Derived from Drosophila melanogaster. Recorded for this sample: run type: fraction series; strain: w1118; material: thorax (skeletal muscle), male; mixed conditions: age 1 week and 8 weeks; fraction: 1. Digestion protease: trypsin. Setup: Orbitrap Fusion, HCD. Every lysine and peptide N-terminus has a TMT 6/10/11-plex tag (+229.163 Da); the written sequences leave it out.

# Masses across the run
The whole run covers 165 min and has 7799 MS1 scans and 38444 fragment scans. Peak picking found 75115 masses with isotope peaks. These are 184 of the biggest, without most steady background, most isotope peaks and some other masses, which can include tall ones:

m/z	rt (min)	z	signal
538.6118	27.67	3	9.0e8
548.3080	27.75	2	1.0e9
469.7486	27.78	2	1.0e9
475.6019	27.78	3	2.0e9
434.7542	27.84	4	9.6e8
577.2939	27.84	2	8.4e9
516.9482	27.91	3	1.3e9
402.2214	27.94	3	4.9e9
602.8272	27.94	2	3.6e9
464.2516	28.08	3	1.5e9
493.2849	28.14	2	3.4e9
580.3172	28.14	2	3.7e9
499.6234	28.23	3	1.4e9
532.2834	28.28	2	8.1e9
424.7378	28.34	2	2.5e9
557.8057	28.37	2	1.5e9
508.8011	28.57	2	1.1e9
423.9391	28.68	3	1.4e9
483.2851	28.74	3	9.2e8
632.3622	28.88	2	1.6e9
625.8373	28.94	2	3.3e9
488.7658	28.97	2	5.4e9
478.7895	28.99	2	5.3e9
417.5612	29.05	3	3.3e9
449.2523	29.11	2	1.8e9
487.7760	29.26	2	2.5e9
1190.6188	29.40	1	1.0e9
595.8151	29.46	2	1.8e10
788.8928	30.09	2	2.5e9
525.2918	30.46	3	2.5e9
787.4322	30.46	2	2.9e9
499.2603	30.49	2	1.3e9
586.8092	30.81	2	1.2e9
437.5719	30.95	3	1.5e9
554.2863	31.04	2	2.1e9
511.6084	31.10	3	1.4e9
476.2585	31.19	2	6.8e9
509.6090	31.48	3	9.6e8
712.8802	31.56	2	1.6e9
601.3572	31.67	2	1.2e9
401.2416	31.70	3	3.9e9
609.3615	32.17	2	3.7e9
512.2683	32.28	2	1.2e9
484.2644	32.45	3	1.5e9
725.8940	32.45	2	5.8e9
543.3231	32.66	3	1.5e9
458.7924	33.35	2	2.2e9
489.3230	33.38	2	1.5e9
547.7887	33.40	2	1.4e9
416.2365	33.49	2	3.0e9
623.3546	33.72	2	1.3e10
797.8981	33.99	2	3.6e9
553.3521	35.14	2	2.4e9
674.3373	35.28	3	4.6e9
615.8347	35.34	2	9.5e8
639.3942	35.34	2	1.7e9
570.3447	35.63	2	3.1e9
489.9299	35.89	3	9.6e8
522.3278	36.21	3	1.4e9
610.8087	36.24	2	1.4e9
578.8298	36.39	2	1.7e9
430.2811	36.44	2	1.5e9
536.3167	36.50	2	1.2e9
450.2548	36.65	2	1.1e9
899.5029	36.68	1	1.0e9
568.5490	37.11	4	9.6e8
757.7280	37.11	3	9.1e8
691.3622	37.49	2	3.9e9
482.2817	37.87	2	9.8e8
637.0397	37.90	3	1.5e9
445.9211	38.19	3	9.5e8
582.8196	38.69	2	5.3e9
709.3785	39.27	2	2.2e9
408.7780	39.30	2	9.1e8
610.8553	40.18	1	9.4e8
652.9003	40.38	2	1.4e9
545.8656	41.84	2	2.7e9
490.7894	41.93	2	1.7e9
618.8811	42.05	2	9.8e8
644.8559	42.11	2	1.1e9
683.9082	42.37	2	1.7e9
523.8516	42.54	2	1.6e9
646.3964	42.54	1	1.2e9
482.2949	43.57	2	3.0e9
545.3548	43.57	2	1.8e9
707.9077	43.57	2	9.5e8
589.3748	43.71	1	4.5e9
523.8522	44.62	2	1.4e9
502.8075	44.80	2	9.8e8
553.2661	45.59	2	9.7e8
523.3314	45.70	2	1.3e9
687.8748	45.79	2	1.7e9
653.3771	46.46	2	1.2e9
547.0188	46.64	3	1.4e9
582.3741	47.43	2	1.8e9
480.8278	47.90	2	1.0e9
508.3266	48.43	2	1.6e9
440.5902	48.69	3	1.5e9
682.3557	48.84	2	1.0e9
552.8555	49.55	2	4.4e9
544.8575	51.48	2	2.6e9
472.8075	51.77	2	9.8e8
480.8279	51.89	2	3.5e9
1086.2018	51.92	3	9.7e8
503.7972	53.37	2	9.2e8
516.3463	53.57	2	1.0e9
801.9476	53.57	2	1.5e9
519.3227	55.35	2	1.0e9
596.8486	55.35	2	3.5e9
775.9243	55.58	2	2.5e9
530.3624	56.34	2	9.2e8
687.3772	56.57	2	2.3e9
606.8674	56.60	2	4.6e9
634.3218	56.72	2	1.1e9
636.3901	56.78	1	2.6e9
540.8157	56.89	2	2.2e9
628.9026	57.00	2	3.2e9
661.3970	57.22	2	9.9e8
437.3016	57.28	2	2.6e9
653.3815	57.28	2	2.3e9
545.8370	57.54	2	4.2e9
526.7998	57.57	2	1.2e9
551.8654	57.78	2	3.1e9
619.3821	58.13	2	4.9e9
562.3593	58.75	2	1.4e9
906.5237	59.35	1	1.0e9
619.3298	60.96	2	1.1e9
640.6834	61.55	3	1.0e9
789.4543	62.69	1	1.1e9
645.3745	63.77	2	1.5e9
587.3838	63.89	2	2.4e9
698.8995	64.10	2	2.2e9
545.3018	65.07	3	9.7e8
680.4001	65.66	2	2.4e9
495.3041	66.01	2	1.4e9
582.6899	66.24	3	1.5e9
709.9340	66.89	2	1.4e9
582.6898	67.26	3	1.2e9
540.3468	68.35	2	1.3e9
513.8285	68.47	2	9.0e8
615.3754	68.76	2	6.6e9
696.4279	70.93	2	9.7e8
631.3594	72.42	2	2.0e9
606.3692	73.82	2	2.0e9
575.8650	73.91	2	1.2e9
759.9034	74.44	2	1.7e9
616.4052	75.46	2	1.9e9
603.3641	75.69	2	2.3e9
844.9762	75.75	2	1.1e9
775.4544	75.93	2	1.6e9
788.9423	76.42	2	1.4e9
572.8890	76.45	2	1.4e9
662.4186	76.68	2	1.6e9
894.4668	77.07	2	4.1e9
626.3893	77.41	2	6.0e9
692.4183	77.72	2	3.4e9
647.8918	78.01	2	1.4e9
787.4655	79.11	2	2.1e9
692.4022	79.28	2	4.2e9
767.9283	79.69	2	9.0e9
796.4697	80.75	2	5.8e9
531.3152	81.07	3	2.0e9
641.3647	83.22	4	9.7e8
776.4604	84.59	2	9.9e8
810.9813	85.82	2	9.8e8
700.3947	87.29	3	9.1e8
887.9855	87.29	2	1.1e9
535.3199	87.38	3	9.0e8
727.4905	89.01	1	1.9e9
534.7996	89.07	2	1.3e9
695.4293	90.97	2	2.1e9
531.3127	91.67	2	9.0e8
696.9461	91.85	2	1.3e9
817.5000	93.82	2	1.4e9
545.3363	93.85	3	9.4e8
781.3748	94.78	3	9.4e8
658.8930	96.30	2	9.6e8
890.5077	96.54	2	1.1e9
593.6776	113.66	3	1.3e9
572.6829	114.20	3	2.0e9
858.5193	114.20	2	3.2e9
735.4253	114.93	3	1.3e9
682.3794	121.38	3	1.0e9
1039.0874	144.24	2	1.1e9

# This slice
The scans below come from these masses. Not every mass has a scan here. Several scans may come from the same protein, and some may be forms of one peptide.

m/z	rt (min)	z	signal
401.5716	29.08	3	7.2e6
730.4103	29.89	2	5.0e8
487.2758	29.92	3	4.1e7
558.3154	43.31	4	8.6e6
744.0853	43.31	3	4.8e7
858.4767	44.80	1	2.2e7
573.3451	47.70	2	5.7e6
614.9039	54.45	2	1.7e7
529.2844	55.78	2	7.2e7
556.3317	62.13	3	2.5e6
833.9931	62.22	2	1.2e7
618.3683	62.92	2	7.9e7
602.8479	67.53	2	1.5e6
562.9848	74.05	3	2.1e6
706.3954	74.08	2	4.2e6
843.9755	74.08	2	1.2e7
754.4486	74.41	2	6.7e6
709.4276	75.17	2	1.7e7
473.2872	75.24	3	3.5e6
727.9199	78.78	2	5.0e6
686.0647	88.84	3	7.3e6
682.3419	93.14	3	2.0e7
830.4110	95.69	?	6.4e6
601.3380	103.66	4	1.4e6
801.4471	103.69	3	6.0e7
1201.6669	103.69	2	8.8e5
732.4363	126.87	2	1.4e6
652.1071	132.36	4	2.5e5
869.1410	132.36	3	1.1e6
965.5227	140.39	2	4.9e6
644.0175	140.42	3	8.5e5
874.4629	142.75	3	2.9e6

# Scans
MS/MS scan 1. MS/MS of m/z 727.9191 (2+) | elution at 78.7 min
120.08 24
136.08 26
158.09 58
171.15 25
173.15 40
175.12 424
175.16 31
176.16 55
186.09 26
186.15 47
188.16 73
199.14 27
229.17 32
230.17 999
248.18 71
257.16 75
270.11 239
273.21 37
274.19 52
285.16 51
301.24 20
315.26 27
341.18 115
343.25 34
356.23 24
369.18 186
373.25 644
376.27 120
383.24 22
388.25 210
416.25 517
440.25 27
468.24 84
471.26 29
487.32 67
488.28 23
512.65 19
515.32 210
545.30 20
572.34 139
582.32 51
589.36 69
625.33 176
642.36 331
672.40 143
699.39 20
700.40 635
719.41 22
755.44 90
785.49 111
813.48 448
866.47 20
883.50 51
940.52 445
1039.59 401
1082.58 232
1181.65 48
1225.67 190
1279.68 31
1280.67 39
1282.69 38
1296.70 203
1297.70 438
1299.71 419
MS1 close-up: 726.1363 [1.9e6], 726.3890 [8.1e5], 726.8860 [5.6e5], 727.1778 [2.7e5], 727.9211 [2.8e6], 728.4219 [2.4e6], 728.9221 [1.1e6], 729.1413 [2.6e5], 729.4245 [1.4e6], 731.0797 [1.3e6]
Candidate peptides:
1) WVGQIPGDVVR: 0.99
Fragment assignments: 175.12 = y1 | 274.19 = y2 | 373.25 = y3 | 488.28 = y4 | 545.30 = y5 | 642.36 = y6 | 755.44 = y7 | 883.50 = y8 | 940.52 = y9 | 1039.59 = y10 | 416.25 = b1 | 515.32 = b2 | 572.34 = b3 | 700.40 = b4 | 813.48 = b5 | 1082.58 = b8 | 1181.65 = b9 | 158.09 = y1-NH3 | 257.16 = y2-NH3 | 356.23 = y3-NH3 | 471.26 = y4-NH3 | 625.33 = y6-NH3 | 866.47 = y8-NH3 | 388.25 = a1 | 487.32 = a2 | 672.40 = a4 | 785.49 = a5 | 719.41 = precursor-NH3^2 | 171.15 = int. VV-CO | 186.09 = int. GQ | 199.14 = int. VV | 270.11 = int. PGD | 285.16 = int. VGQ | 369.18 = int. PGDV | 468.24 = int. PGDVV | 230.17 = whole tag

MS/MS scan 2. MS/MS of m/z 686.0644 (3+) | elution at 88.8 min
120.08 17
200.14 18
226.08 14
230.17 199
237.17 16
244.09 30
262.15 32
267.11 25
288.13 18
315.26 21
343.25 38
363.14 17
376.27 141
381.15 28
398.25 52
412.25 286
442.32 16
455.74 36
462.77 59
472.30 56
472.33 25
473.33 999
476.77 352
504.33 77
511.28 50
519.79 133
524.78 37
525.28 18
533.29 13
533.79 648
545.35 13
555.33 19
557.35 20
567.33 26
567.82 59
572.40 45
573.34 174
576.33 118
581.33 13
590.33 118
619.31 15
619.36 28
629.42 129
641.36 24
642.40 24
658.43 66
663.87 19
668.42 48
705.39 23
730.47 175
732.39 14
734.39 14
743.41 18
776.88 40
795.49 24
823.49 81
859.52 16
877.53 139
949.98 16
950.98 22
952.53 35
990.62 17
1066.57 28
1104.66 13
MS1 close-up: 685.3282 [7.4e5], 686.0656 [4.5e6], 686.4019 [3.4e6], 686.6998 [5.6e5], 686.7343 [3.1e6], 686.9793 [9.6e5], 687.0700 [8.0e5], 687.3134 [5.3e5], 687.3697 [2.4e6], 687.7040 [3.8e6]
Candidate peptides:
1) IETLHENIFTGVPK: 0.99
Fragment assignments: 376.27 = y1 | 473.33 = y2 | 237.17 = y2^2 | 572.40 = y3 | 629.42 = y4 | 730.47 = y5 | 877.53 = y6 | 990.62 = y7 | 1104.66 = y8 | 343.25 = b1 | 472.30 = b2 | 573.34 = b3 | 823.49 = b5 | 412.25 = b5^2 | 952.53 = b6 | 476.77 = b6^2 | 1066.57 = b7 | 533.79 = b7^2 | 590.33 = b8^2 | 663.87 = b9^2 | 859.52 = y6-H2O | 555.33 = b3-H2O | 668.42 = b4-H2O | 524.78 = b7-H2O^2 | 525.28 = b7-NH3^2 | 581.33 = b8-H2O^2 | 705.39 = b10-H2O^2 | 734.39 = b11-NH3^2 | 315.26 = a1 | 545.35 = a3 | 795.49 = a5 | 226.08 = int. EN-H2O | 244.09 = int. EN | 267.11 = int. HE | 363.14 = int. HEN-H2O | 381.15 = int. HEN | 120.08 = immonium F | 230.17 = whole tag

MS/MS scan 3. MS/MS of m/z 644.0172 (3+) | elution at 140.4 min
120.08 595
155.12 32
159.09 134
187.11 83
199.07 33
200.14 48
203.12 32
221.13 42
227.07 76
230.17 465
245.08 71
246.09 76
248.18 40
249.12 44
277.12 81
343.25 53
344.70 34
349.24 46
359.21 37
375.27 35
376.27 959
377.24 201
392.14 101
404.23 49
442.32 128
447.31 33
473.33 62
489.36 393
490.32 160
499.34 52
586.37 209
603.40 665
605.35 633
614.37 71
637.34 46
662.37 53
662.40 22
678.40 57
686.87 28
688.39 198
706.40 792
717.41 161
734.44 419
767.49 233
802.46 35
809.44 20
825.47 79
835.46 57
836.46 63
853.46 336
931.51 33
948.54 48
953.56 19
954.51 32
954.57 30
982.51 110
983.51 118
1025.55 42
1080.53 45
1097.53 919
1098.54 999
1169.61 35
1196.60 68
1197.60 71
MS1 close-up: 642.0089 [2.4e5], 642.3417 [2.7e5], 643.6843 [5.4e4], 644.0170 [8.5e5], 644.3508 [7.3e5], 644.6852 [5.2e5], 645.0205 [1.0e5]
Candidate peptides:
1) FLDTFEDVMNLK: 0.99
Fragment assignments: 376.27 = y1 | 489.36 = y2 | 603.40 = y3 | 734.44 = y4 | 948.54 = y6 | 377.24 = b1 | 490.32 = b2 | 605.35 = b3 | 706.40 = b4 | 853.46 = b5 | 982.51 = b6 | 1097.53 = b7 | 1196.60 = b8 | 586.37 = y3-NH3 | 717.41 = y4-NH3 | 359.21 = y4-NH3^2 | 931.51 = y6-NH3 | 688.39 = b4-H2O | 835.46 = b5-H2O | 349.24 = a1 | 678.40 = a4 | 825.47 = a5 | 954.51 = a6 | 221.13 = int. TF-CO | 227.07 = int. ED-H2O | 245.08 = int. ED | 246.09 = int. MN | 249.12 = int. TF | 277.12 = int. FE | 392.14 = int. FED | 120.08 = immonium F | 230.17 = whole tag | 983.51 = b6 M+1 | 1098.54 = b7 M+1 | 1197.60 = b8 M+1

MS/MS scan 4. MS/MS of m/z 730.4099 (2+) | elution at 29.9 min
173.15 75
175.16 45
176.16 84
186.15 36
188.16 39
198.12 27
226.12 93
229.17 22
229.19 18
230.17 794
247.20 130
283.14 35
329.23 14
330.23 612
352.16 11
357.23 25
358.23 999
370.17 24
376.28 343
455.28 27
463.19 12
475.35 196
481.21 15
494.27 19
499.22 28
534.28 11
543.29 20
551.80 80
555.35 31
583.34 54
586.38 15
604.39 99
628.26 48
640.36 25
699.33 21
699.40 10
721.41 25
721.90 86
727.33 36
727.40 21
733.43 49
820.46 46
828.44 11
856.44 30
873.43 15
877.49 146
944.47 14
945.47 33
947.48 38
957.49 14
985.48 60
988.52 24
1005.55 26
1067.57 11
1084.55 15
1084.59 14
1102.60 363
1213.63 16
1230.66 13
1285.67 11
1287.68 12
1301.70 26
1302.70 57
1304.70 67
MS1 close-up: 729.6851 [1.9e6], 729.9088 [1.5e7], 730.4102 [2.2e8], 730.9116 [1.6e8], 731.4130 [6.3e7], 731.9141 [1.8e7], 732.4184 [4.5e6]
Candidate peptides:
1) QPQGSEEVK: 0.99
Fragment assignments: 376.28 = y1 | 475.35 = y2 | 604.39 = y3 | 733.43 = y4 | 820.46 = y5 | 877.49 = y6 | 1005.55 = y7 | 1102.60 = y8 | 551.80 = y8^2 | 358.23 = b1 | 455.28 = b2 | 583.34 = b3 | 640.36 = b4 | 727.40 = b5 | 856.44 = b6 | 985.48 = b7 | 1084.55 = b8 | 586.38 = y3-H2O | 988.52 = y7-NH3 | 494.27 = y7-H2O^2 | 1084.59 = y8-H2O | 543.29 = y8-NH3^2 | 330.23 = a1 | 555.35 = a3 | 699.40 = a5 | 828.44 = a6 | 957.49 = a7 | 721.41 = precursor-H2O^2 | 721.90 = precursor-NH3^2 | 198.12 = int. PQ-CO | 226.12 = int. PQ | 283.14 = int. PQG | 370.17 = int. PQGS | 499.22 = int. PQGSE | 628.26 = int. PQGSEE | 230.17 = whole tag

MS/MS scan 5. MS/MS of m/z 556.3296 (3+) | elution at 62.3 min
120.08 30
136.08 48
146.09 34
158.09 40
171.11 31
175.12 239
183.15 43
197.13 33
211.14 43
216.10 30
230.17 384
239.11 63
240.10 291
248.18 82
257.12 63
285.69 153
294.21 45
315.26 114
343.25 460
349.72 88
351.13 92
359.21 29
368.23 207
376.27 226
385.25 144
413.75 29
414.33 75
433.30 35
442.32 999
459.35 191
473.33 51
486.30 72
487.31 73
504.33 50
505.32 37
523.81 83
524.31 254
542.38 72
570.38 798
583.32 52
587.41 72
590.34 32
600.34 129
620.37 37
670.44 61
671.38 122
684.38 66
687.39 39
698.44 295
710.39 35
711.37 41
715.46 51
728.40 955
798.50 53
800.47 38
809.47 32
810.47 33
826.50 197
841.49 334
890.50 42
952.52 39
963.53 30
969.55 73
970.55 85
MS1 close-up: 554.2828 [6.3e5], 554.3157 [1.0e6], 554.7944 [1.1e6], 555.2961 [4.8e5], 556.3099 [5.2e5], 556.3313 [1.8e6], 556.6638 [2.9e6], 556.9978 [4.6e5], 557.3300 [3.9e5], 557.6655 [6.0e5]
Candidate peptides:
1) LVQQQLGANTPLR: 0.99
Fragment assignments: 175.12 = y1 | 385.25 = y3 | 486.30 = y4 | 600.34 = y5 | 671.38 = y6 | 728.40 = y7 | 841.49 = y8 | 969.55 = y9 | 343.25 = b1 | 442.32 = b2 | 570.38 = b3 | 698.44 = b4 | 826.50 = b5 | 158.09 = y1-NH3 | 368.23 = y3-NH3 | 583.32 = y5-NH3 | 710.39 = y7-H2O | 711.37 = y7-NH3 | 952.52 = y9-NH3 | 809.47 = b5-NH3 | 315.26 = a1 | 414.33 = a2 | 542.38 = a3 | 670.44 = a4 | 798.50 = a5 | 171.11 = int. LG | 183.15 = int. PL-CO | 211.14 = int. PL | 216.10 = int. NT | 257.12 = int. QQ | 230.17 = whole tag | 810.47 = b5-NH3 M+1 | 970.55 = y9 M+1

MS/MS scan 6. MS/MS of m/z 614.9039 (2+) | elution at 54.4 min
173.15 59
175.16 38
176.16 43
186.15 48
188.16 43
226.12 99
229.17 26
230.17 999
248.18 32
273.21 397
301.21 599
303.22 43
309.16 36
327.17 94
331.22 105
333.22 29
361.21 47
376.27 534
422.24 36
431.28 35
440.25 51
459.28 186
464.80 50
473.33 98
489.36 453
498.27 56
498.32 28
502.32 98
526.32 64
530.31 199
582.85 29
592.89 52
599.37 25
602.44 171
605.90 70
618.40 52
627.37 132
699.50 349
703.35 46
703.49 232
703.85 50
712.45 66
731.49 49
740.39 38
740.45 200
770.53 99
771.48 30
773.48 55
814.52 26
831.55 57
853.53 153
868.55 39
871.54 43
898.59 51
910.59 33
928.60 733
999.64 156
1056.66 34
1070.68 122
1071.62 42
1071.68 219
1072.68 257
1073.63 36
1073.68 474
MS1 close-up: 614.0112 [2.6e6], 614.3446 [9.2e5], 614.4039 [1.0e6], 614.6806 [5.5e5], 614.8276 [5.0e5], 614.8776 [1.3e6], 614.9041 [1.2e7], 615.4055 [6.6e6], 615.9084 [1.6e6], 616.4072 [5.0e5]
Candidate peptides:
1) APQTILK: 0.99
Fragment assignments: 376.27 = y1 | 489.36 = y2 | 602.44 = y3 | 703.49 = y4 | 831.55 = y5 | 928.60 = y6 | 464.80 = y6^2 | 301.21 = b1 | 526.32 = b3 | 627.37 = b4 | 740.45 = b5 | 853.53 = b6 | 814.52 = y5-NH3 | 910.59 = y6-H2O | 273.21 = a1 | 498.32 = a3 | 599.37 = a4 | 712.45 = a5 | 605.90 = precursor-H2O^2 | 226.12 = int. PQ | 309.16 = int. PQT-H2O | 327.17 = int. PQT | 440.25 = int. PQTI | 230.17 = whole tag

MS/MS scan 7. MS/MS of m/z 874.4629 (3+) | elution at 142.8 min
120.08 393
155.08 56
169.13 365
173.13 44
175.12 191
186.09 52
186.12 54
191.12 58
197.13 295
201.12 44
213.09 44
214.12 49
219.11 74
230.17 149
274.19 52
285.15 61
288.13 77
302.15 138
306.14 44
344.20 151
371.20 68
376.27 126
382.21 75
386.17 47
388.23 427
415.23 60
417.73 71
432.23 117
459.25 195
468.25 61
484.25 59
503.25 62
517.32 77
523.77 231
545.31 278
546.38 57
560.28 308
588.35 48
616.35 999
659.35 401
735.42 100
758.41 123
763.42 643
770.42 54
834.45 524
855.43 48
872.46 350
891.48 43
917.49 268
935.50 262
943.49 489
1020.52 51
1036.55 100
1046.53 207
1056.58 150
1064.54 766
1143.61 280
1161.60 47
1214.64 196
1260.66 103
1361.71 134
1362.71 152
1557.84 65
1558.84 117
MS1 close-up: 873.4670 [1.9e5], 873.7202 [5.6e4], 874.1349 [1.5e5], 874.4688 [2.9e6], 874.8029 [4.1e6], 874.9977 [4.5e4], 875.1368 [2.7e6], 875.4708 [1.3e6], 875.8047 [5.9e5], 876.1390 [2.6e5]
Candidate peptides:
1) DSLAFATEPVFASLANVVGDNVR: 0.99
Fragment assignments: 175.12 = y1 | 274.19 = y2 | 388.23 = y3 | 503.25 = y4 | 560.28 = y5 | 659.35 = y6 | 758.41 = y7 | 872.46 = y8 | 943.49 = y9 | 1056.58 = y10 | 1143.61 = y11 | 1214.64 = y12 | 1361.71 = y13 | 1557.84 = y15 | 432.23 = b2 | 545.31 = b3 | 616.35 = b4 | 763.42 = b5 | 834.45 = b6 | 935.50 = b7 | 1064.54 = b8 | 1161.60 = b9 | 1260.66 = b10 | 371.20 = y3-NH3 | 855.43 = y8-NH3 | 770.42 = y15-H2O^2 | 917.49 = b7-H2O | 1046.53 = b8-H2O | 517.32 = a3 | 588.35 = a4 | 735.42 = a5 | 1036.55 = a8 | 169.13 = int. PV-CO | 173.13 = int. SL-CO | 186.09 = int. AN | 186.12 = int. NV-CO | 191.12 = int. AF-CO | 197.13 = int. PV | 201.12 = int. SL | 214.12 = int. NV | 219.11 = int. AF | 285.15 = int. ANV | 288.13 = int. FAS-H2O | 306.14 = int. FAS | 344.20 = int. PVF | 386.17 = int. VGDN | 415.23 = int. PVFA | 120.08 = immonium F | 230.17 = whole tag | 1362.71 = y13 M+1 | 1558.84 = y15 M+1

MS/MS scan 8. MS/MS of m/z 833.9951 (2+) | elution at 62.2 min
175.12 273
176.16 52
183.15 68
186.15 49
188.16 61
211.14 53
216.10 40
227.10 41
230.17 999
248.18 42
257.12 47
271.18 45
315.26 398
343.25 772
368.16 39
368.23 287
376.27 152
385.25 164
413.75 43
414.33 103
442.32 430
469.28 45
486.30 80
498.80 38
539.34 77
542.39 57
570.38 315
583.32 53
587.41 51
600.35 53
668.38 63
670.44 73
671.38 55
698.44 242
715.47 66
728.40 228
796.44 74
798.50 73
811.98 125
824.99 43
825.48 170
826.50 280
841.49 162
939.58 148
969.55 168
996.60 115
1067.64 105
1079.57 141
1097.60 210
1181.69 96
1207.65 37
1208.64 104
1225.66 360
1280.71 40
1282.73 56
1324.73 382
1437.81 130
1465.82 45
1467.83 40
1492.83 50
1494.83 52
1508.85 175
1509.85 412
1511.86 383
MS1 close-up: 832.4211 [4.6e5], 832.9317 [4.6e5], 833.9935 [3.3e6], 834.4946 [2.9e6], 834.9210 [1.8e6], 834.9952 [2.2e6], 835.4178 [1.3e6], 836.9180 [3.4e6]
The same neutral mass as scan 5, at another charge and at about the same time. Shared peaks include that scan's y1, y3, y4, y5, y6, y7, y8 and y9.
Candidate peptides:
1) LVQQQLGANTPLR: 0.99
Fragment assignments: 175.12 = y1 | 385.25 = y3 | 486.30 = y4 | 600.35 = y5 | 671.38 = y6 | 728.40 = y7 | 841.49 = y8 | 969.55 = y9 | 1097.60 = y10 | 1225.66 = y11 | 1324.73 = y12 | 343.25 = b1 | 442.32 = b2 | 570.38 = b3 | 698.44 = b4 | 826.50 = b5 | 939.58 = b6 | 996.60 = b7 | 1067.64 = b8 | 1181.69 = b9 | 1282.73 = b10 | 271.18 = y2-NH3 | 368.23 = y3-NH3 | 469.28 = y4-NH3 | 583.32 = y5-NH3 | 1207.65 = y11-H2O | 1208.64 = y11-NH3 | 315.26 = a1 | 414.33 = a2 | 542.39 = a3 | 670.44 = a4 | 798.50 = a5 | 824.99 = precursor-H2O^2 | 825.48 = precursor-NH3^2 | 183.15 = int. PL-CO | 211.14 = int. PL | 216.10 = int. NT | 257.12 = int. QQ | 230.17 = whole tag

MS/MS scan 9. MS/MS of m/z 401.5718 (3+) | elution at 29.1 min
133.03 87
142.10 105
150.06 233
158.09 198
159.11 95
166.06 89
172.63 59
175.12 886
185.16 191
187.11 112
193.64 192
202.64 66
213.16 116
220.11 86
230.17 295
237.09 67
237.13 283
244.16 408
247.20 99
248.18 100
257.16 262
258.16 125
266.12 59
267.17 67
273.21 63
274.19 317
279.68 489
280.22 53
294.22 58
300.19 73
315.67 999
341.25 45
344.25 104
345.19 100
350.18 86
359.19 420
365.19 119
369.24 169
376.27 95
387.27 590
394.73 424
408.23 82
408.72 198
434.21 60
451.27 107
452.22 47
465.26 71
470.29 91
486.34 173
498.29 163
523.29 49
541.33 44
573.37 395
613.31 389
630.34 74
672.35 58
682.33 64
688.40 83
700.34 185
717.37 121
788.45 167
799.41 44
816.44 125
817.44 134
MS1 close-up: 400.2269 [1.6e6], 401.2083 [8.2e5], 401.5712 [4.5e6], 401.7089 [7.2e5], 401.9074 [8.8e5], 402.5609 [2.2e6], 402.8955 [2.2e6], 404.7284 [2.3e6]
Candidate peptides:
1) REDSVIVR: 0.99
Fragment assignments: 175.12 = y1 | 274.19 = y2 | 387.27 = y3 | 486.34 = y4 | 573.37 = y5 | 688.40 = y6 | 817.44 = y7 | 193.64 = b1^2 | 258.16 = b2^2 | 630.34 = b3 | 315.67 = b3^2 | 717.37 = b4 | 359.19 = b4^2 | 816.44 = b5 | 408.72 = b5^2 | 465.26 = b6^2 | 158.09 = y1-NH3 | 257.16 = y2-NH3 | 498.29 = b2-NH3 | 613.31 = b3-NH3 | 700.34 = b4-NH3 | 350.18 = b4-H2O^2 | 799.41 = b5-NH3 | 788.45 = a5 | 159.11 = int. SV-CO | 185.16 = int. VI-CO | 187.11 = int. SV | 213.16 = int. VI | 300.19 = int. SVI | 230.17 = whole tag

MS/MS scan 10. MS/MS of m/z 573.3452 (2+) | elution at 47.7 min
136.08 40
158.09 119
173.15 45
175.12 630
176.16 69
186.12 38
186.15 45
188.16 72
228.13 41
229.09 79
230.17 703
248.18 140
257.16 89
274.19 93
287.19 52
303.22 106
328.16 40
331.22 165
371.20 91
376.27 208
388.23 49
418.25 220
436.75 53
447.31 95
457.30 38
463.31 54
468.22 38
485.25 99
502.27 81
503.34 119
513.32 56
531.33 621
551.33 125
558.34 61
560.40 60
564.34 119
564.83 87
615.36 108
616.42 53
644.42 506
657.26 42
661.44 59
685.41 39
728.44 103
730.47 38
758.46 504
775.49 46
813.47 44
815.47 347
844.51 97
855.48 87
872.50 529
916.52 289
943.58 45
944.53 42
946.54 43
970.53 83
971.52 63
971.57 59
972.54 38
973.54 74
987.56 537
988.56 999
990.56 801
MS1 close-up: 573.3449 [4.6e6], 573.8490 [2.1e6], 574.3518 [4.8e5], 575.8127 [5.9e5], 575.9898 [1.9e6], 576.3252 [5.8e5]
Candidate peptides:
1) TSLLNNVR: 0.99
Fragment assignments: 175.12 = y1 | 274.19 = y2 | 388.23 = y3 | 502.27 = y4 | 615.36 = y5 | 728.44 = y6 | 815.47 = y7 | 331.22 = b1 | 418.25 = b2 | 531.33 = b3 | 644.42 = b4 | 758.46 = b5 | 872.50 = b6 | 971.57 = b7 | 158.09 = y1-NH3 | 257.16 = y2-NH3 | 371.20 = y3-NH3 | 485.25 = y4-NH3 | 513.32 = b3-H2O | 855.48 = b6-NH3 | 303.22 = a1 | 503.34 = a3 | 616.42 = a4 | 730.47 = a5 | 844.51 = a6 | 943.58 = a7 | 564.34 = precursor-H2O^2 | 564.83 = precursor-NH3^2 | 228.13 = int. LN | 229.09 = int. NN | 328.16 = int. NNV | 230.17 = whole tag

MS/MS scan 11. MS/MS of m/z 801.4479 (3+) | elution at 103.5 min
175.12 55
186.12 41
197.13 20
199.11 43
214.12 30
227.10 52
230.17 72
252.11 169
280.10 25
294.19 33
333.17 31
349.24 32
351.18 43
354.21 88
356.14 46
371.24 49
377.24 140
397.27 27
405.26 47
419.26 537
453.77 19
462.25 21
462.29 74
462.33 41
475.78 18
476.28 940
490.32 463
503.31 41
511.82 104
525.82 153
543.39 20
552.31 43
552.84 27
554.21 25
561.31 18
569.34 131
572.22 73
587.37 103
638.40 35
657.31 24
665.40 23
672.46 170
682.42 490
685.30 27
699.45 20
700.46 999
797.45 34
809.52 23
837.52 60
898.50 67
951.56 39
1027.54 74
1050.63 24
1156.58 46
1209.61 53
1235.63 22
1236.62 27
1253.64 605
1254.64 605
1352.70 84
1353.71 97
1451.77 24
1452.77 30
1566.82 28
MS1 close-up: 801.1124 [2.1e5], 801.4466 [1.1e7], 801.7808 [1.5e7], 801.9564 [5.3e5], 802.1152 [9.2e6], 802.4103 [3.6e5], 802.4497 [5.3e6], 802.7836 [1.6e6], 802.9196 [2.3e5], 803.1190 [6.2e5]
Candidate peptides:
1) FIPIHNVVPEETDLPTPVR: 0.99
Fragment assignments: 175.12 = y1 | 371.24 = y3 | 186.12 = y3^2 | 569.34 = y5 | 682.42 = y6 | 797.45 = y7 | 898.50 = y8 | 1027.54 = y9 | 1156.58 = y10 | 1253.64 = y11 | 1352.70 = y12 | 1451.77 = y13 | 377.24 = b1 | 490.32 = b2 | 587.37 = b3 | 700.46 = b4 | 837.52 = b5 | 419.26 = b5^2 | 951.56 = b6 | 476.28 = b6^2 | 1050.63 = b7 | 525.82 = b7^2 | 354.21 = y3-NH3 | 552.31 = y5-NH3 | 665.40 = y6-NH3 | 1235.63 = y11-H2O | 349.24 = a1 | 462.33 = a2 | 672.46 = a4 | 809.52 = a5 | 197.13 = int. VP | 199.11 = int. PT | 214.12 = int. NV | 227.10 = int. PE | 252.11 = int. HN | 351.18 = int. HNV | 356.14 = int. PEE | 462.25 = int. PIHN | 561.31 = int. PIHNV | 572.22 = int. PEETD | 685.30 = int. PEETDL | 230.17 = whole tag | 1236.62 = y11-H2O M+1 | 1254.64 = y11 M+1 | 1353.71 = y12 M+1 | 1452.77 = y13 M+1

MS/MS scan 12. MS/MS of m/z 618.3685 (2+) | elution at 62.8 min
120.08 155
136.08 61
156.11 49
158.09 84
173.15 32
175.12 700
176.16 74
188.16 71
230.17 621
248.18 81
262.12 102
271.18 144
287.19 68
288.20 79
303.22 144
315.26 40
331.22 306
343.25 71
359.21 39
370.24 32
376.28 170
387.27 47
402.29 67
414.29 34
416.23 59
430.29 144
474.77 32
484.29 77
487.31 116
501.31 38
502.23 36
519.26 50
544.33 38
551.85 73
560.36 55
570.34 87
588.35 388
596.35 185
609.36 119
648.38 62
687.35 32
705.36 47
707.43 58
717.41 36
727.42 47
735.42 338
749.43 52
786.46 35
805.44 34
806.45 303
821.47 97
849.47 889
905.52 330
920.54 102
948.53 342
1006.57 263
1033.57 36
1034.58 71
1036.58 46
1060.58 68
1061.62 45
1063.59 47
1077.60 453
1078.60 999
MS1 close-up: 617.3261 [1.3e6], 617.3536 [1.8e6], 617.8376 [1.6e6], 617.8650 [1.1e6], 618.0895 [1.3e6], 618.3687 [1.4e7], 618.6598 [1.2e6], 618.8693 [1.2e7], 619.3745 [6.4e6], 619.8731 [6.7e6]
Candidate peptides:
1) TVGSGFAVIR: 0.45
2) VTGSGFAVIR: 0.15
The order of two neighbouring residues is in doubt.
Fragment assignments (top candidate): 175.12 = y1 | 288.20 = y2 | 387.27 = y3 | 749.43 = y7 | 806.45 = y8 | 905.52 = y9 | 331.22 = b1 | 430.29 = b2 | 487.31 = b3 | 849.47 = b7 | 948.53 = b8 | 1061.62 = b9 | 158.09 = y1-NH3 | 271.18 = y2-NH3 | 370.24 = y3-NH3 | 588.35 = y5-NH3 | 303.22 = a1 | 402.29 = a2 | 821.47 = a7 | 920.54 = a8 | 609.36 = precursor-H2O^2 | 120.08 = immonium F | 230.17 = whole tag

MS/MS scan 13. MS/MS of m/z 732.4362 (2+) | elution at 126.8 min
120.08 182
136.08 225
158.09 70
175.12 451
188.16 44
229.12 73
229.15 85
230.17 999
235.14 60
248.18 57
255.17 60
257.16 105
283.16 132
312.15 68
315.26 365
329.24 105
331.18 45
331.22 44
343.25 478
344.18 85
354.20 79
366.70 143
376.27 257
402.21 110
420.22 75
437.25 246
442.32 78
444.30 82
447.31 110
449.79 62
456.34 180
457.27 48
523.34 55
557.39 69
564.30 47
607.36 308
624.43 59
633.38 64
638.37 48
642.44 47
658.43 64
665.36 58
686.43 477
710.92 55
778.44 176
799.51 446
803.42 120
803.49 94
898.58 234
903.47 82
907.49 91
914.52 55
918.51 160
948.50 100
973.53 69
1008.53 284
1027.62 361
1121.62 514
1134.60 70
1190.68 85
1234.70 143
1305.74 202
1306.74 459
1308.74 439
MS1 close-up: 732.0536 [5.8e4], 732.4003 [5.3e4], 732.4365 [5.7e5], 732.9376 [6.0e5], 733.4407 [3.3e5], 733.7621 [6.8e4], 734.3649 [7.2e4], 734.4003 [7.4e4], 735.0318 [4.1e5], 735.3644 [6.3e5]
Candidate peptides:
1) IITEIVEYVR: 0.99
Fragment assignments: 175.12 = y1 | 437.25 = y3 | 665.36 = y5 | 778.44 = y6 | 907.49 = y7 | 1008.53 = y8 | 1121.62 = y9 | 343.25 = b1 | 456.34 = b2 | 557.39 = b3 | 686.43 = b4 | 799.51 = b5 | 898.58 = b6 | 1027.62 = b7 | 1190.68 = b8 | 158.09 = y1-NH3 | 257.16 = y2-NH3 | 420.22 = y3-NH3 | 315.26 = a1 | 658.43 = a4 | 229.12 = int. VE | 344.18 = int. ITE | 457.27 = int. ITEI | 136.08 = immonium Y | 230.17 = whole tag

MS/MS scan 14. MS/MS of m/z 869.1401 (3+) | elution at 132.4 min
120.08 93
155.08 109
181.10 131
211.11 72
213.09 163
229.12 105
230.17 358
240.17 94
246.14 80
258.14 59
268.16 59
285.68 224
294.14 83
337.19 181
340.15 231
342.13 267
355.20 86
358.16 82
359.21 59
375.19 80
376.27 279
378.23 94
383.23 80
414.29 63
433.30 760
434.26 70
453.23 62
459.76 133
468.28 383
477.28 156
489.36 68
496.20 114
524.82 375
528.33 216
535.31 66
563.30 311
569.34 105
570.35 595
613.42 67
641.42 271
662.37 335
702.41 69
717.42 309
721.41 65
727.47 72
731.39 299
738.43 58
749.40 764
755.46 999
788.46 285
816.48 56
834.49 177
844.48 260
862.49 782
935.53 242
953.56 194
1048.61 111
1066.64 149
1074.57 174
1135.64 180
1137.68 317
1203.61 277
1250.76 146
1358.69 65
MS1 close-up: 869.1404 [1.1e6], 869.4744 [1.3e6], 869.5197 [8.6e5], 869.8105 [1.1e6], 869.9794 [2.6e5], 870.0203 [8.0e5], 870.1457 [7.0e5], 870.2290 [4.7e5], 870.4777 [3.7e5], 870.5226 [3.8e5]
Candidate peptides:
1) GFEVSIPDEPGISLFAFHGK: 0.99
Fragment assignments: 376.27 = y1 | 433.30 = y2 | 570.35 = y3 | 285.68 = y3^2 | 717.42 = y4 | 359.21 = y4^2 | 788.46 = y5 | 935.53 = y6 | 1048.61 = y7 | 1135.64 = y8 | 434.26 = b2 | 563.30 = b3 | 662.37 = b4 | 749.40 = b5 | 862.49 = b6 | 1074.57 = b8 | 1203.61 = b9 | 731.39 = b5-H2O | 844.48 = b6-H2O | 535.31 = a3 | 721.41 = a5 | 834.49 = a6 | 155.08 = int. PG | 211.11 = int. EV-H2O | 213.09 = int. PD | 229.12 = int. EV | 258.14 = int. GIS | 268.16 = int. PGI | 342.13 = int. PDE | 355.20 = int. PGIS | 468.28 = int. PGISL | 496.20 = int. PDEPG | 120.08 = immonium F | 230.17 = whole tag

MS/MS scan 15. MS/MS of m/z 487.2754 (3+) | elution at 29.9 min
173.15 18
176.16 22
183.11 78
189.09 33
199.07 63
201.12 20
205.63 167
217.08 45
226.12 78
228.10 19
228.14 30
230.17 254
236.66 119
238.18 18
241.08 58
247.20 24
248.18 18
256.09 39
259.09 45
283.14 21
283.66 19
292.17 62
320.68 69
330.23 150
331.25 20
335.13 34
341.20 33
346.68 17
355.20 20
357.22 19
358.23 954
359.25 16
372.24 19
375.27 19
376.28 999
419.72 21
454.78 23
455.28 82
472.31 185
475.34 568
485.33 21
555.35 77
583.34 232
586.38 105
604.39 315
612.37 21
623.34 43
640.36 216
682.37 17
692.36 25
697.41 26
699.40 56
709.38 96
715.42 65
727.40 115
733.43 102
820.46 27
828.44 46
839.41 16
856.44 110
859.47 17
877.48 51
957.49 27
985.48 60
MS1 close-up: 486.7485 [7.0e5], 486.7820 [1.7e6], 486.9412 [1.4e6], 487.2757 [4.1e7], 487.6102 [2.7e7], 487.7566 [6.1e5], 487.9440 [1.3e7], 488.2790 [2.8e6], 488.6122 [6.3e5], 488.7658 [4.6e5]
The same neutral mass as scan 4, in a different charge state and at about the same time. Recurring here: scan 4's b6, b7, y1, y2, y3, y4, y5 and y6.
Candidate peptides:
1) QPQGSEEVK: 0.99
Fragment assignments: 376.28 = y1 | 475.34 = y2 | 238.18 = y2^2 | 604.39 = y3 | 733.43 = y4 | 820.46 = y5 | 877.48 = y6 | 358.23 = b1 | 455.28 = b2 | 583.34 = b3 | 640.36 = b4 | 727.40 = b5 | 856.44 = b6 | 985.48 = b7 | 359.25 = y1-NH3 | 586.38 = y3-H2O | 715.42 = y4-H2O | 859.47 = y6-H2O | 623.34 = b4-NH3 | 709.38 = b5-H2O | 839.41 = b6-NH3 | 330.23 = a1 | 555.35 = a3 | 612.37 = a4 | 699.40 = a5 | 828.44 = a6 | 957.49 = a7 | 189.09 = int. SE-CO | 199.07 = int. SE-H2O | 217.08 = int. SE | 226.12 = int. PQ | 241.08 = int. EE-H2O | 259.09 = int. EE | 283.14 = int. PQG | 230.17 = whole tag

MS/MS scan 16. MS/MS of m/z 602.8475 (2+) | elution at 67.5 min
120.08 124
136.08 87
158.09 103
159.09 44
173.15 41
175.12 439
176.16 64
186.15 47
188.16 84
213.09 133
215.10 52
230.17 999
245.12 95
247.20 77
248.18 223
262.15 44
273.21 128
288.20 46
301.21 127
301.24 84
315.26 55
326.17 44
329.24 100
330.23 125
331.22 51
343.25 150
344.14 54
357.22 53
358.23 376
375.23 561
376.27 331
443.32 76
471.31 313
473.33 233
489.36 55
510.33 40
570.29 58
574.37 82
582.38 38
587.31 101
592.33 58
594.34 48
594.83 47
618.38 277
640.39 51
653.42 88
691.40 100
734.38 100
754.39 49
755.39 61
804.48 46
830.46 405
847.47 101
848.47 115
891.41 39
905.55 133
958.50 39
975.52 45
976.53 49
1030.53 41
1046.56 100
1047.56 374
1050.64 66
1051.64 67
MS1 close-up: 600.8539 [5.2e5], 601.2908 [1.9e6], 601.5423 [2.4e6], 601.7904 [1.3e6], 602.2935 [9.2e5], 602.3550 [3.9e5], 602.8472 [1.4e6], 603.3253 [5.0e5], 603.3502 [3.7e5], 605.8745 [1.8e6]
Candidate peptides:
1) QIFPDISR: 0.98
Fragment assignments: 175.12 = y1 | 262.15 = y2 | 375.23 = y3 | 587.31 = y5 | 734.38 = y6 | 847.47 = y7 | 358.23 = b1 | 471.31 = b2 | 618.38 = b3 | 830.46 = b5 | 158.09 = y1-NH3 | 245.12 = y2-NH3 | 357.22 = y3-H2O | 570.29 = y5-NH3 | 330.23 = a1 | 443.32 = a2 | 213.09 = int. PD | 326.17 = int. PDI | 120.08 = immonium F | 230.17 = whole tag

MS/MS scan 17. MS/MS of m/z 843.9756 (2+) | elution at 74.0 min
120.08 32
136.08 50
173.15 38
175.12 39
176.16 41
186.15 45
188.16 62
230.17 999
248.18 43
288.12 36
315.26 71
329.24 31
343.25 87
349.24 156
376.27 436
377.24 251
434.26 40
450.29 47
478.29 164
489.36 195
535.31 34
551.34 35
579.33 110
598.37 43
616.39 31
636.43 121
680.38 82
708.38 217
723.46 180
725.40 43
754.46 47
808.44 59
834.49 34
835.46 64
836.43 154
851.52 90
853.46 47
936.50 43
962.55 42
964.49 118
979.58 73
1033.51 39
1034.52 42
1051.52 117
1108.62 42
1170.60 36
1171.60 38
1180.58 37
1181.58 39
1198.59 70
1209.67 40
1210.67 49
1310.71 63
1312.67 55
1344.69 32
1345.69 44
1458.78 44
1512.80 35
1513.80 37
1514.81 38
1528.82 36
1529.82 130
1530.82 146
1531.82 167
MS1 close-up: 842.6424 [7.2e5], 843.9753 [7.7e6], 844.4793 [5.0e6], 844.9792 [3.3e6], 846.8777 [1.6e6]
Candidate peptides:
1) FTTEQQSFLK: 0.99
Fragment assignments: 376.27 = y1 | 489.36 = y2 | 636.43 = y3 | 723.46 = y4 | 851.52 = y5 | 979.58 = y6 | 1108.62 = y7 | 1209.67 = y8 | 1310.71 = y9 | 377.24 = b1 | 478.29 = b2 | 579.33 = b3 | 708.38 = b4 | 836.43 = b5 | 964.49 = b6 | 1051.52 = b7 | 1198.59 = b8 | 834.49 = y5-NH3 | 962.55 = y6-NH3 | 1033.51 = b7-H2O | 1180.58 = b8-H2O | 349.24 = a1 | 450.29 = a2 | 551.34 = a3 | 680.38 = a4 | 808.44 = a5 | 936.50 = a6 | 1170.60 = a8 | 835.46 = precursor-NH3^2 | 120.08 = immonium F | 230.17 = whole tag | 1034.52 = b7-H2O M+1 | 1171.60 = a8 M+1 | 1181.58 = b8-H2O M+1 | 1210.67 = y8 M+1

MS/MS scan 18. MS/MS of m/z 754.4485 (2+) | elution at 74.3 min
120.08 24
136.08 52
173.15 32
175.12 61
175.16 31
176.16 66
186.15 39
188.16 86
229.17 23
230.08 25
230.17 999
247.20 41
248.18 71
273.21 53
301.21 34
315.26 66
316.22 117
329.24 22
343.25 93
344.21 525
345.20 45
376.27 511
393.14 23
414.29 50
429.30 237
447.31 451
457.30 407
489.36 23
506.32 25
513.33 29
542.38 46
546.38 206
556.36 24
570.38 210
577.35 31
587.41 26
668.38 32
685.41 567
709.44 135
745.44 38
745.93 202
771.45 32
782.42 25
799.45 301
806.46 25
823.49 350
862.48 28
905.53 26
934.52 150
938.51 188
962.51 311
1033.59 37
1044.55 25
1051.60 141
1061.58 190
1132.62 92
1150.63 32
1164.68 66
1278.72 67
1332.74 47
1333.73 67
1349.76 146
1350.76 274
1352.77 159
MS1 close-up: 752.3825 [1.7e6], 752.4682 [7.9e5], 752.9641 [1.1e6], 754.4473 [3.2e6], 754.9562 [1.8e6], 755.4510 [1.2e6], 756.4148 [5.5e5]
Candidate peptides:
1) NLLDNYVAK: 0.99
Fragment assignments: 376.27 = y1 | 447.31 = y2 | 546.38 = y3 | 709.44 = y4 | 823.49 = y5 | 938.51 = y6 | 1051.60 = y7 | 1164.68 = y8 | 344.21 = b1 | 457.30 = b2 | 570.38 = b3 | 685.41 = b4 | 799.45 = b5 | 962.51 = b6 | 1061.58 = b7 | 1132.62 = b8 | 806.46 = y5-NH3 | 1033.59 = y7-H2O | 668.38 = b4-NH3 | 782.42 = b5-NH3 | 1044.55 = b7-NH3 | 316.22 = a1 | 429.30 = a2 | 542.38 = a3 | 771.45 = a5 | 934.52 = a6 | 745.44 = precursor-H2O^2 | 745.93 = precursor-NH3^2 | 230.08 = int. DN | 393.14 = int. DNY | 136.08 = immonium Y | 230.17 = whole tag

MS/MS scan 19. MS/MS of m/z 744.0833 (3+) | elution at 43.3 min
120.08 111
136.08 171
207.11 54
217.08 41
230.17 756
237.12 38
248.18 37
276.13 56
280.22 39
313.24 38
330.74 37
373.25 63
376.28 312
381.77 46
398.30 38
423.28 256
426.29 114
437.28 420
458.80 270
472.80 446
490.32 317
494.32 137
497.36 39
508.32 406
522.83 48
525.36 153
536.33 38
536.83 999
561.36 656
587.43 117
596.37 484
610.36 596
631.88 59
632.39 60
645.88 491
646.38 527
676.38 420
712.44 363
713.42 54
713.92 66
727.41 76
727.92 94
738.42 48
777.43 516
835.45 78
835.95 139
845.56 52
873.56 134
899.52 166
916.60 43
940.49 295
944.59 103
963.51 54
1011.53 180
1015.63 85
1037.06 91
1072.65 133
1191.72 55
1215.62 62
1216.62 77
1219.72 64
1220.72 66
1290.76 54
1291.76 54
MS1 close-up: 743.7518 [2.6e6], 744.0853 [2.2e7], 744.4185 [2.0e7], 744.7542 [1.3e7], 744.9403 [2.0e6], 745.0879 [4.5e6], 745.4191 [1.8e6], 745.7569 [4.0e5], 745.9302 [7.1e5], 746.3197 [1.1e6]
Candidate peptides:
1) KTGQAAGFAYTDANK: 0.99
Fragment assignments: 376.28 = y1 | 490.32 = y2 | 561.36 = y3 | 676.38 = y4 | 777.43 = y5 | 940.49 = y6 | 1011.53 = y7 | 1215.62 = y9 | 587.43 = b1 | 373.25 = b3^2 | 873.56 = b4 | 437.28 = b4^2 | 944.59 = b5 | 472.80 = b5^2 | 1015.63 = b6 | 508.32 = b6^2 | 1072.65 = b7 | 536.83 = b7^2 | 1219.72 = b8 | 610.36 = b8^2 | 1290.76 = b9 | 645.88 = b9^2 | 727.41 = b10^2 | 835.45 = b12^2 | 845.56 = a4 | 916.60 = a5 | 1191.72 = a8 | 738.42 = precursor-NH3^3 | 217.08 = int. TD | 276.13 = int. AGF | 120.08 = immonium F | 136.08 = immonium Y | 230.17 = whole tag | 646.38 = b9^2 M+1 | 727.92 = b10^2 M+1 | 835.95 = b12^2 M+1 | 1216.62 = y9 M+1 | 1220.72 = b8 M+1 | 1291.76 = b9 M+1

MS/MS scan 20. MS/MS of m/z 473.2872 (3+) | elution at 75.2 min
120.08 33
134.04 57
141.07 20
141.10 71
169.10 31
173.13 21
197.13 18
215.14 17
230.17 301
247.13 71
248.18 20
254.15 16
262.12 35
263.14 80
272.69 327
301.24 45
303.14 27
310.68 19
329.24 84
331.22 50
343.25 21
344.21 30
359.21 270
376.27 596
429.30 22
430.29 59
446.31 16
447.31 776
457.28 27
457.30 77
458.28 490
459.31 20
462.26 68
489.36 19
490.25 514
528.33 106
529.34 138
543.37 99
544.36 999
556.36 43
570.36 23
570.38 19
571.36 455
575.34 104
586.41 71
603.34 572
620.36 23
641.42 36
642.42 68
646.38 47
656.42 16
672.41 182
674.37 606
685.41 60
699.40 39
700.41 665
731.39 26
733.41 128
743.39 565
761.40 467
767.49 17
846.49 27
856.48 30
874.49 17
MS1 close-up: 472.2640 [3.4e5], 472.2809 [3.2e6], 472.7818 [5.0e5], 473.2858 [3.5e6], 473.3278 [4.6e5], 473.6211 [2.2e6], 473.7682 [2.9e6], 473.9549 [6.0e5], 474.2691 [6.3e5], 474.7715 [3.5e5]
Candidate peptides:
1) EMLASLPAK: 0.99
Fragment assignments: 376.27 = y1 | 447.31 = y2 | 544.36 = y3 | 272.69 = y3^2 | 359.21 = b1 | 490.25 = b2 | 603.34 = b3 | 674.37 = b4 | 761.40 = b5 | 874.49 = b6 | 429.30 = y2-H2O | 430.29 = y2-NH3 | 743.39 = b5-H2O | 856.48 = b6-H2O | 331.22 = a1 | 462.26 = a2 | 575.34 = a3 | 646.38 = a4 | 733.41 = a5 | 846.49 = a6 | 141.10 = int. PA-CO | 169.10 = int. PA | 230.17 = whole tag

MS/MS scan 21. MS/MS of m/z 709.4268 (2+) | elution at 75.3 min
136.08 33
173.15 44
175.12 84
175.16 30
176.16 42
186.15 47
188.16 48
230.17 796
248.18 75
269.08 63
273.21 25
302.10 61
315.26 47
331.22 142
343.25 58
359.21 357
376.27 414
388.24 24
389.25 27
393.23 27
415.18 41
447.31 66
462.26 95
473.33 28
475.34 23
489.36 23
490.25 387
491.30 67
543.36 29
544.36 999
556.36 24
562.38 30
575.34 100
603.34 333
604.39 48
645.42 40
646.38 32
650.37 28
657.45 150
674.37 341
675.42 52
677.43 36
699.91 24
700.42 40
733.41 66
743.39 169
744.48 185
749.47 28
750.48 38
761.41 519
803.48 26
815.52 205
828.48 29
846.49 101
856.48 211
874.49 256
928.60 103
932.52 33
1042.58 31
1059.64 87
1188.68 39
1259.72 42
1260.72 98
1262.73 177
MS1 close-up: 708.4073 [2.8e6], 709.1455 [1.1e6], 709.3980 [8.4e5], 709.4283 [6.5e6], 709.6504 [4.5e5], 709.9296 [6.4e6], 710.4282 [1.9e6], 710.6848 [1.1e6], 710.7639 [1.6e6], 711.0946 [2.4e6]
The same neutral mass as scan 20, at another charge and at about the same time. The peaks in common include that scan's b2, b3, b4, b5, b6, y1, y2 and y3.
Candidate peptides:
1) EMLASLPAK: 0.99
Fragment assignments: 376.27 = y1 | 447.31 = y2 | 544.36 = y3 | 657.45 = y4 | 744.48 = y5 | 815.52 = y6 | 928.60 = y7 | 1059.64 = y8 | 359.21 = b1 | 490.25 = b2 | 603.34 = b3 | 674.37 = b4 | 761.41 = b5 | 874.49 = b6 | 1042.58 = b8 | 743.39 = b5-H2O | 856.48 = b6-H2O | 331.22 = a1 | 462.26 = a2 | 575.34 = a3 | 646.38 = a4 | 733.41 = a5 | 846.49 = a6 | 700.42 = precursor-H2O^2 | 230.17 = whole tag

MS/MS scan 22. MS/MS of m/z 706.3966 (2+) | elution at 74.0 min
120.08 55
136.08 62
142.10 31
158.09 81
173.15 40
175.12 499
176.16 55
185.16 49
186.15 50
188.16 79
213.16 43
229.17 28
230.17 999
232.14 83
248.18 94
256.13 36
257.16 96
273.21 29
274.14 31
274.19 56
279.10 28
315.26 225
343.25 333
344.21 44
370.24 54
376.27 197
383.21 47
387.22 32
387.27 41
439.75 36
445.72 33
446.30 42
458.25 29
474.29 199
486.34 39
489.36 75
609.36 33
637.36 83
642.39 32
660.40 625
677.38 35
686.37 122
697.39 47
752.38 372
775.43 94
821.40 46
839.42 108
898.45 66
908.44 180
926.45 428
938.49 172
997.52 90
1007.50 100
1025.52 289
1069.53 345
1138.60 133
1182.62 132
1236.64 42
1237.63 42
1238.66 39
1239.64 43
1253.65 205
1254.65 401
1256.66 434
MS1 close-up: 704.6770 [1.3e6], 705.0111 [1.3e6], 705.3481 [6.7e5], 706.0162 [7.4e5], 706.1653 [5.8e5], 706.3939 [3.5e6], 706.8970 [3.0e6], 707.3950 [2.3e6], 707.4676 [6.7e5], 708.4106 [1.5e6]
Candidate peptides:
1) LMYDSSVIVR: 0.99
Fragment assignments: 175.12 = y1 | 274.19 = y2 | 387.27 = y3 | 486.34 = y4 | 660.40 = y6 | 775.43 = y7 | 938.49 = y8 | 1069.53 = y9 | 343.25 = b1 | 474.29 = b2 | 637.36 = b3 | 752.38 = b4 | 839.42 = b5 | 926.45 = b6 | 1025.52 = b7 | 1138.60 = b8 | 158.09 = y1-NH3 | 257.16 = y2-NH3 | 370.24 = y3-NH3 | 642.39 = y6-H2O | 821.40 = b5-H2O | 908.44 = b6-H2O | 1007.50 = b7-H2O | 315.26 = a1 | 446.30 = a2 | 609.36 = a3 | 898.45 = a6 | 997.52 = a7 | 697.39 = precursor-H2O^2 | 185.16 = int. VI-CO | 213.16 = int. VI | 256.13 = int. SSV-H2O | 274.14 = int. SSV | 279.10 = int. YD | 387.22 = int. SSVI | 136.08 = immonium Y | 230.17 = whole tag

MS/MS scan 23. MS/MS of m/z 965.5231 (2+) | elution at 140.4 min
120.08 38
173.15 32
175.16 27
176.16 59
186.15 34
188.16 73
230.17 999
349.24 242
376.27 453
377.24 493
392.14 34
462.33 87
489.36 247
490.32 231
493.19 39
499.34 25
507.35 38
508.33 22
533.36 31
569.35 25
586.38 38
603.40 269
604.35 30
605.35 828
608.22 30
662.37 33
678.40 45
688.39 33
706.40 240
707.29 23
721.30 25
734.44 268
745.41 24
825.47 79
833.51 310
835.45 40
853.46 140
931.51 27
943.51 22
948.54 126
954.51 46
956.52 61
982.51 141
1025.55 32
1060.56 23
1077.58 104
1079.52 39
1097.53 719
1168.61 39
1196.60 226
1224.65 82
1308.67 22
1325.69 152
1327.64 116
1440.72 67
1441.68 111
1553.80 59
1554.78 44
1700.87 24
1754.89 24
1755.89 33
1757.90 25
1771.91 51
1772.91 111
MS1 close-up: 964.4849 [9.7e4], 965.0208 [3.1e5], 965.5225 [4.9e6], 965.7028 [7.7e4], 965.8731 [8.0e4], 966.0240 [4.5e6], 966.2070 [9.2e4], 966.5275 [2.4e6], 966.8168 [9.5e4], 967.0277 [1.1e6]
Same neutral mass as scan 3, in a different charge state and at about the same time. Shared peaks include that scan's b6, b7, b8, y1, y2, y3, y4 and y6.
Candidate peptides:
1) FLDTFEDVMNLK: 0.99
Fragment assignments: 376.27 = y1 | 489.36 = y2 | 603.40 = y3 | 734.44 = y4 | 833.51 = y5 | 948.54 = y6 | 1077.58 = y7 | 1224.65 = y8 | 1325.69 = y9 | 1440.72 = y10 | 1553.80 = y11 | 377.24 = b1 | 490.32 = b2 | 605.35 = b3 | 706.40 = b4 | 853.46 = b5 | 982.51 = b6 | 1097.53 = b7 | 1196.60 = b8 | 1327.64 = b9 | 1441.68 = b10 | 1554.78 = b11 | 586.38 = y3-NH3 | 931.51 = y6-NH3 | 1060.56 = y7-NH3 | 1308.67 = y9-NH3 | 688.39 = b4-H2O | 835.45 = b5-H2O | 1079.52 = b7-H2O | 349.24 = a1 | 462.33 = a2 | 678.40 = a4 | 825.47 = a5 | 954.51 = a6 | 1168.61 = a8 | 956.52 = precursor-H2O^2 | 392.14 = int. FED | 493.19 = int. DTFE | 120.08 = immonium F | 230.17 = whole tag

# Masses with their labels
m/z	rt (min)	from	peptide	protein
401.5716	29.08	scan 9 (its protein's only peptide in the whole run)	REDSVIVR	Nepl14 (rests on one peptide)
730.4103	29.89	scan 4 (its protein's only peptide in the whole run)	QPQGSEEVK	Cpr (rests on one peptide)
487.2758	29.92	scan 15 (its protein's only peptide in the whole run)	QPQGSEEVK	Cpr (rests on one peptide)
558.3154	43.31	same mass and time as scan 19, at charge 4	KTGQAAGFAYTDANK	Cyt-c-p
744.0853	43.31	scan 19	KTGQAAGFAYTDANK	Cyt-c-p
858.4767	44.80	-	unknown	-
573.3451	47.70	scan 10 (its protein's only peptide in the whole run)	TSLLNNVR	Cerk (rests on one peptide)
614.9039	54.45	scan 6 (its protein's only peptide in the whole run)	APQTILK	RE68569p (Q8SYC3) (rests on one peptide)
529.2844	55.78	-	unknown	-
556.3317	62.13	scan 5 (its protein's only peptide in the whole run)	LVQQQLGANTPLR	Uncharacterized protein, isoform A (Q9VC50) (rests on one peptide)
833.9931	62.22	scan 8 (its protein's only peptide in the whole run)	LVQQQLGANTPLR	Uncharacterized protein, isoform A (Q9VC50) (rests on one peptide)
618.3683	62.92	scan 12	TVGSGFAVIR (only a guess)	-
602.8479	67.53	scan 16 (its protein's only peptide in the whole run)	QIFPDISR	FI20725p1 (I7CDY4) (rests on one peptide)
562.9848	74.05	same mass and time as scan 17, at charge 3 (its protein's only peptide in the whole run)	FTTEQQSFLK	l(2)not2 (or a close relative) (rests on one peptide)
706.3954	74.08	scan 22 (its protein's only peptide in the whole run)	LMYDSSVIVR	Fs(2)Ket (rests on one peptide)
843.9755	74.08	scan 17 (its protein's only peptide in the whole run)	FTTEQQSFLK	l(2)not2 (or a close relative) (rests on one peptide)
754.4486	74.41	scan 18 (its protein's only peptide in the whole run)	NLLDNYVAK	IP10012p (Q4V3V6) (rests on one peptide)
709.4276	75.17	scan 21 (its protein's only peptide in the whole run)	EMLASLPAK	mRpS11 (rests on one peptide)
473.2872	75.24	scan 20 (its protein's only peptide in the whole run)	EMLASLPAK	mRpS11 (rests on one peptide)
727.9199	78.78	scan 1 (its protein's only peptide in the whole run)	WVGQIPGDVVR	Tpst (rests on one peptide)
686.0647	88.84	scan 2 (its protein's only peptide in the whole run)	IETLHENIFTGVPK	RE07536p (Q5U162) (rests on one peptide)
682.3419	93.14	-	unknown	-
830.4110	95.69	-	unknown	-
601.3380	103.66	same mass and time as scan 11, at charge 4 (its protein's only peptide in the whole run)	FIPIHNVVPEETDLPTPVR	Sec24CD (rests on one peptide)
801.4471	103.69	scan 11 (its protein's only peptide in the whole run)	FIPIHNVVPEETDLPTPVR	Sec24CD (rests on one peptide)
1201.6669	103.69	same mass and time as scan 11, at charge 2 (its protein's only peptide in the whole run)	FIPIHNVVPEETDLPTPVR	Sec24CD (rests on one peptide)
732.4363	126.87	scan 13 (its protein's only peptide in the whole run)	IITEIVEYVR	Lsd-2 (rests on one peptide)
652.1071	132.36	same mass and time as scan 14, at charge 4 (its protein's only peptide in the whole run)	GFEVSIPDEPGISLFAFHGK	MIP32353p1 (G2J5W3) (rests on one peptide)
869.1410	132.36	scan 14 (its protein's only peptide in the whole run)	GFEVSIPDEPGISLFAFHGK	MIP32353p1 (G2J5W3) (rests on one peptide)
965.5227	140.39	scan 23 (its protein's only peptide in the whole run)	FLDTFEDVMNLK	Zpr1 (rests on one peptide)
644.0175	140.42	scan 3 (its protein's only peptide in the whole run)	FLDTFEDVMNLK	Zpr1 (rests on one peptide)
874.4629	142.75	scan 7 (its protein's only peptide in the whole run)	DSLAFATEPVFASLANVVGDNVR	LD39455p (Q9VAR0) (rests on one peptide)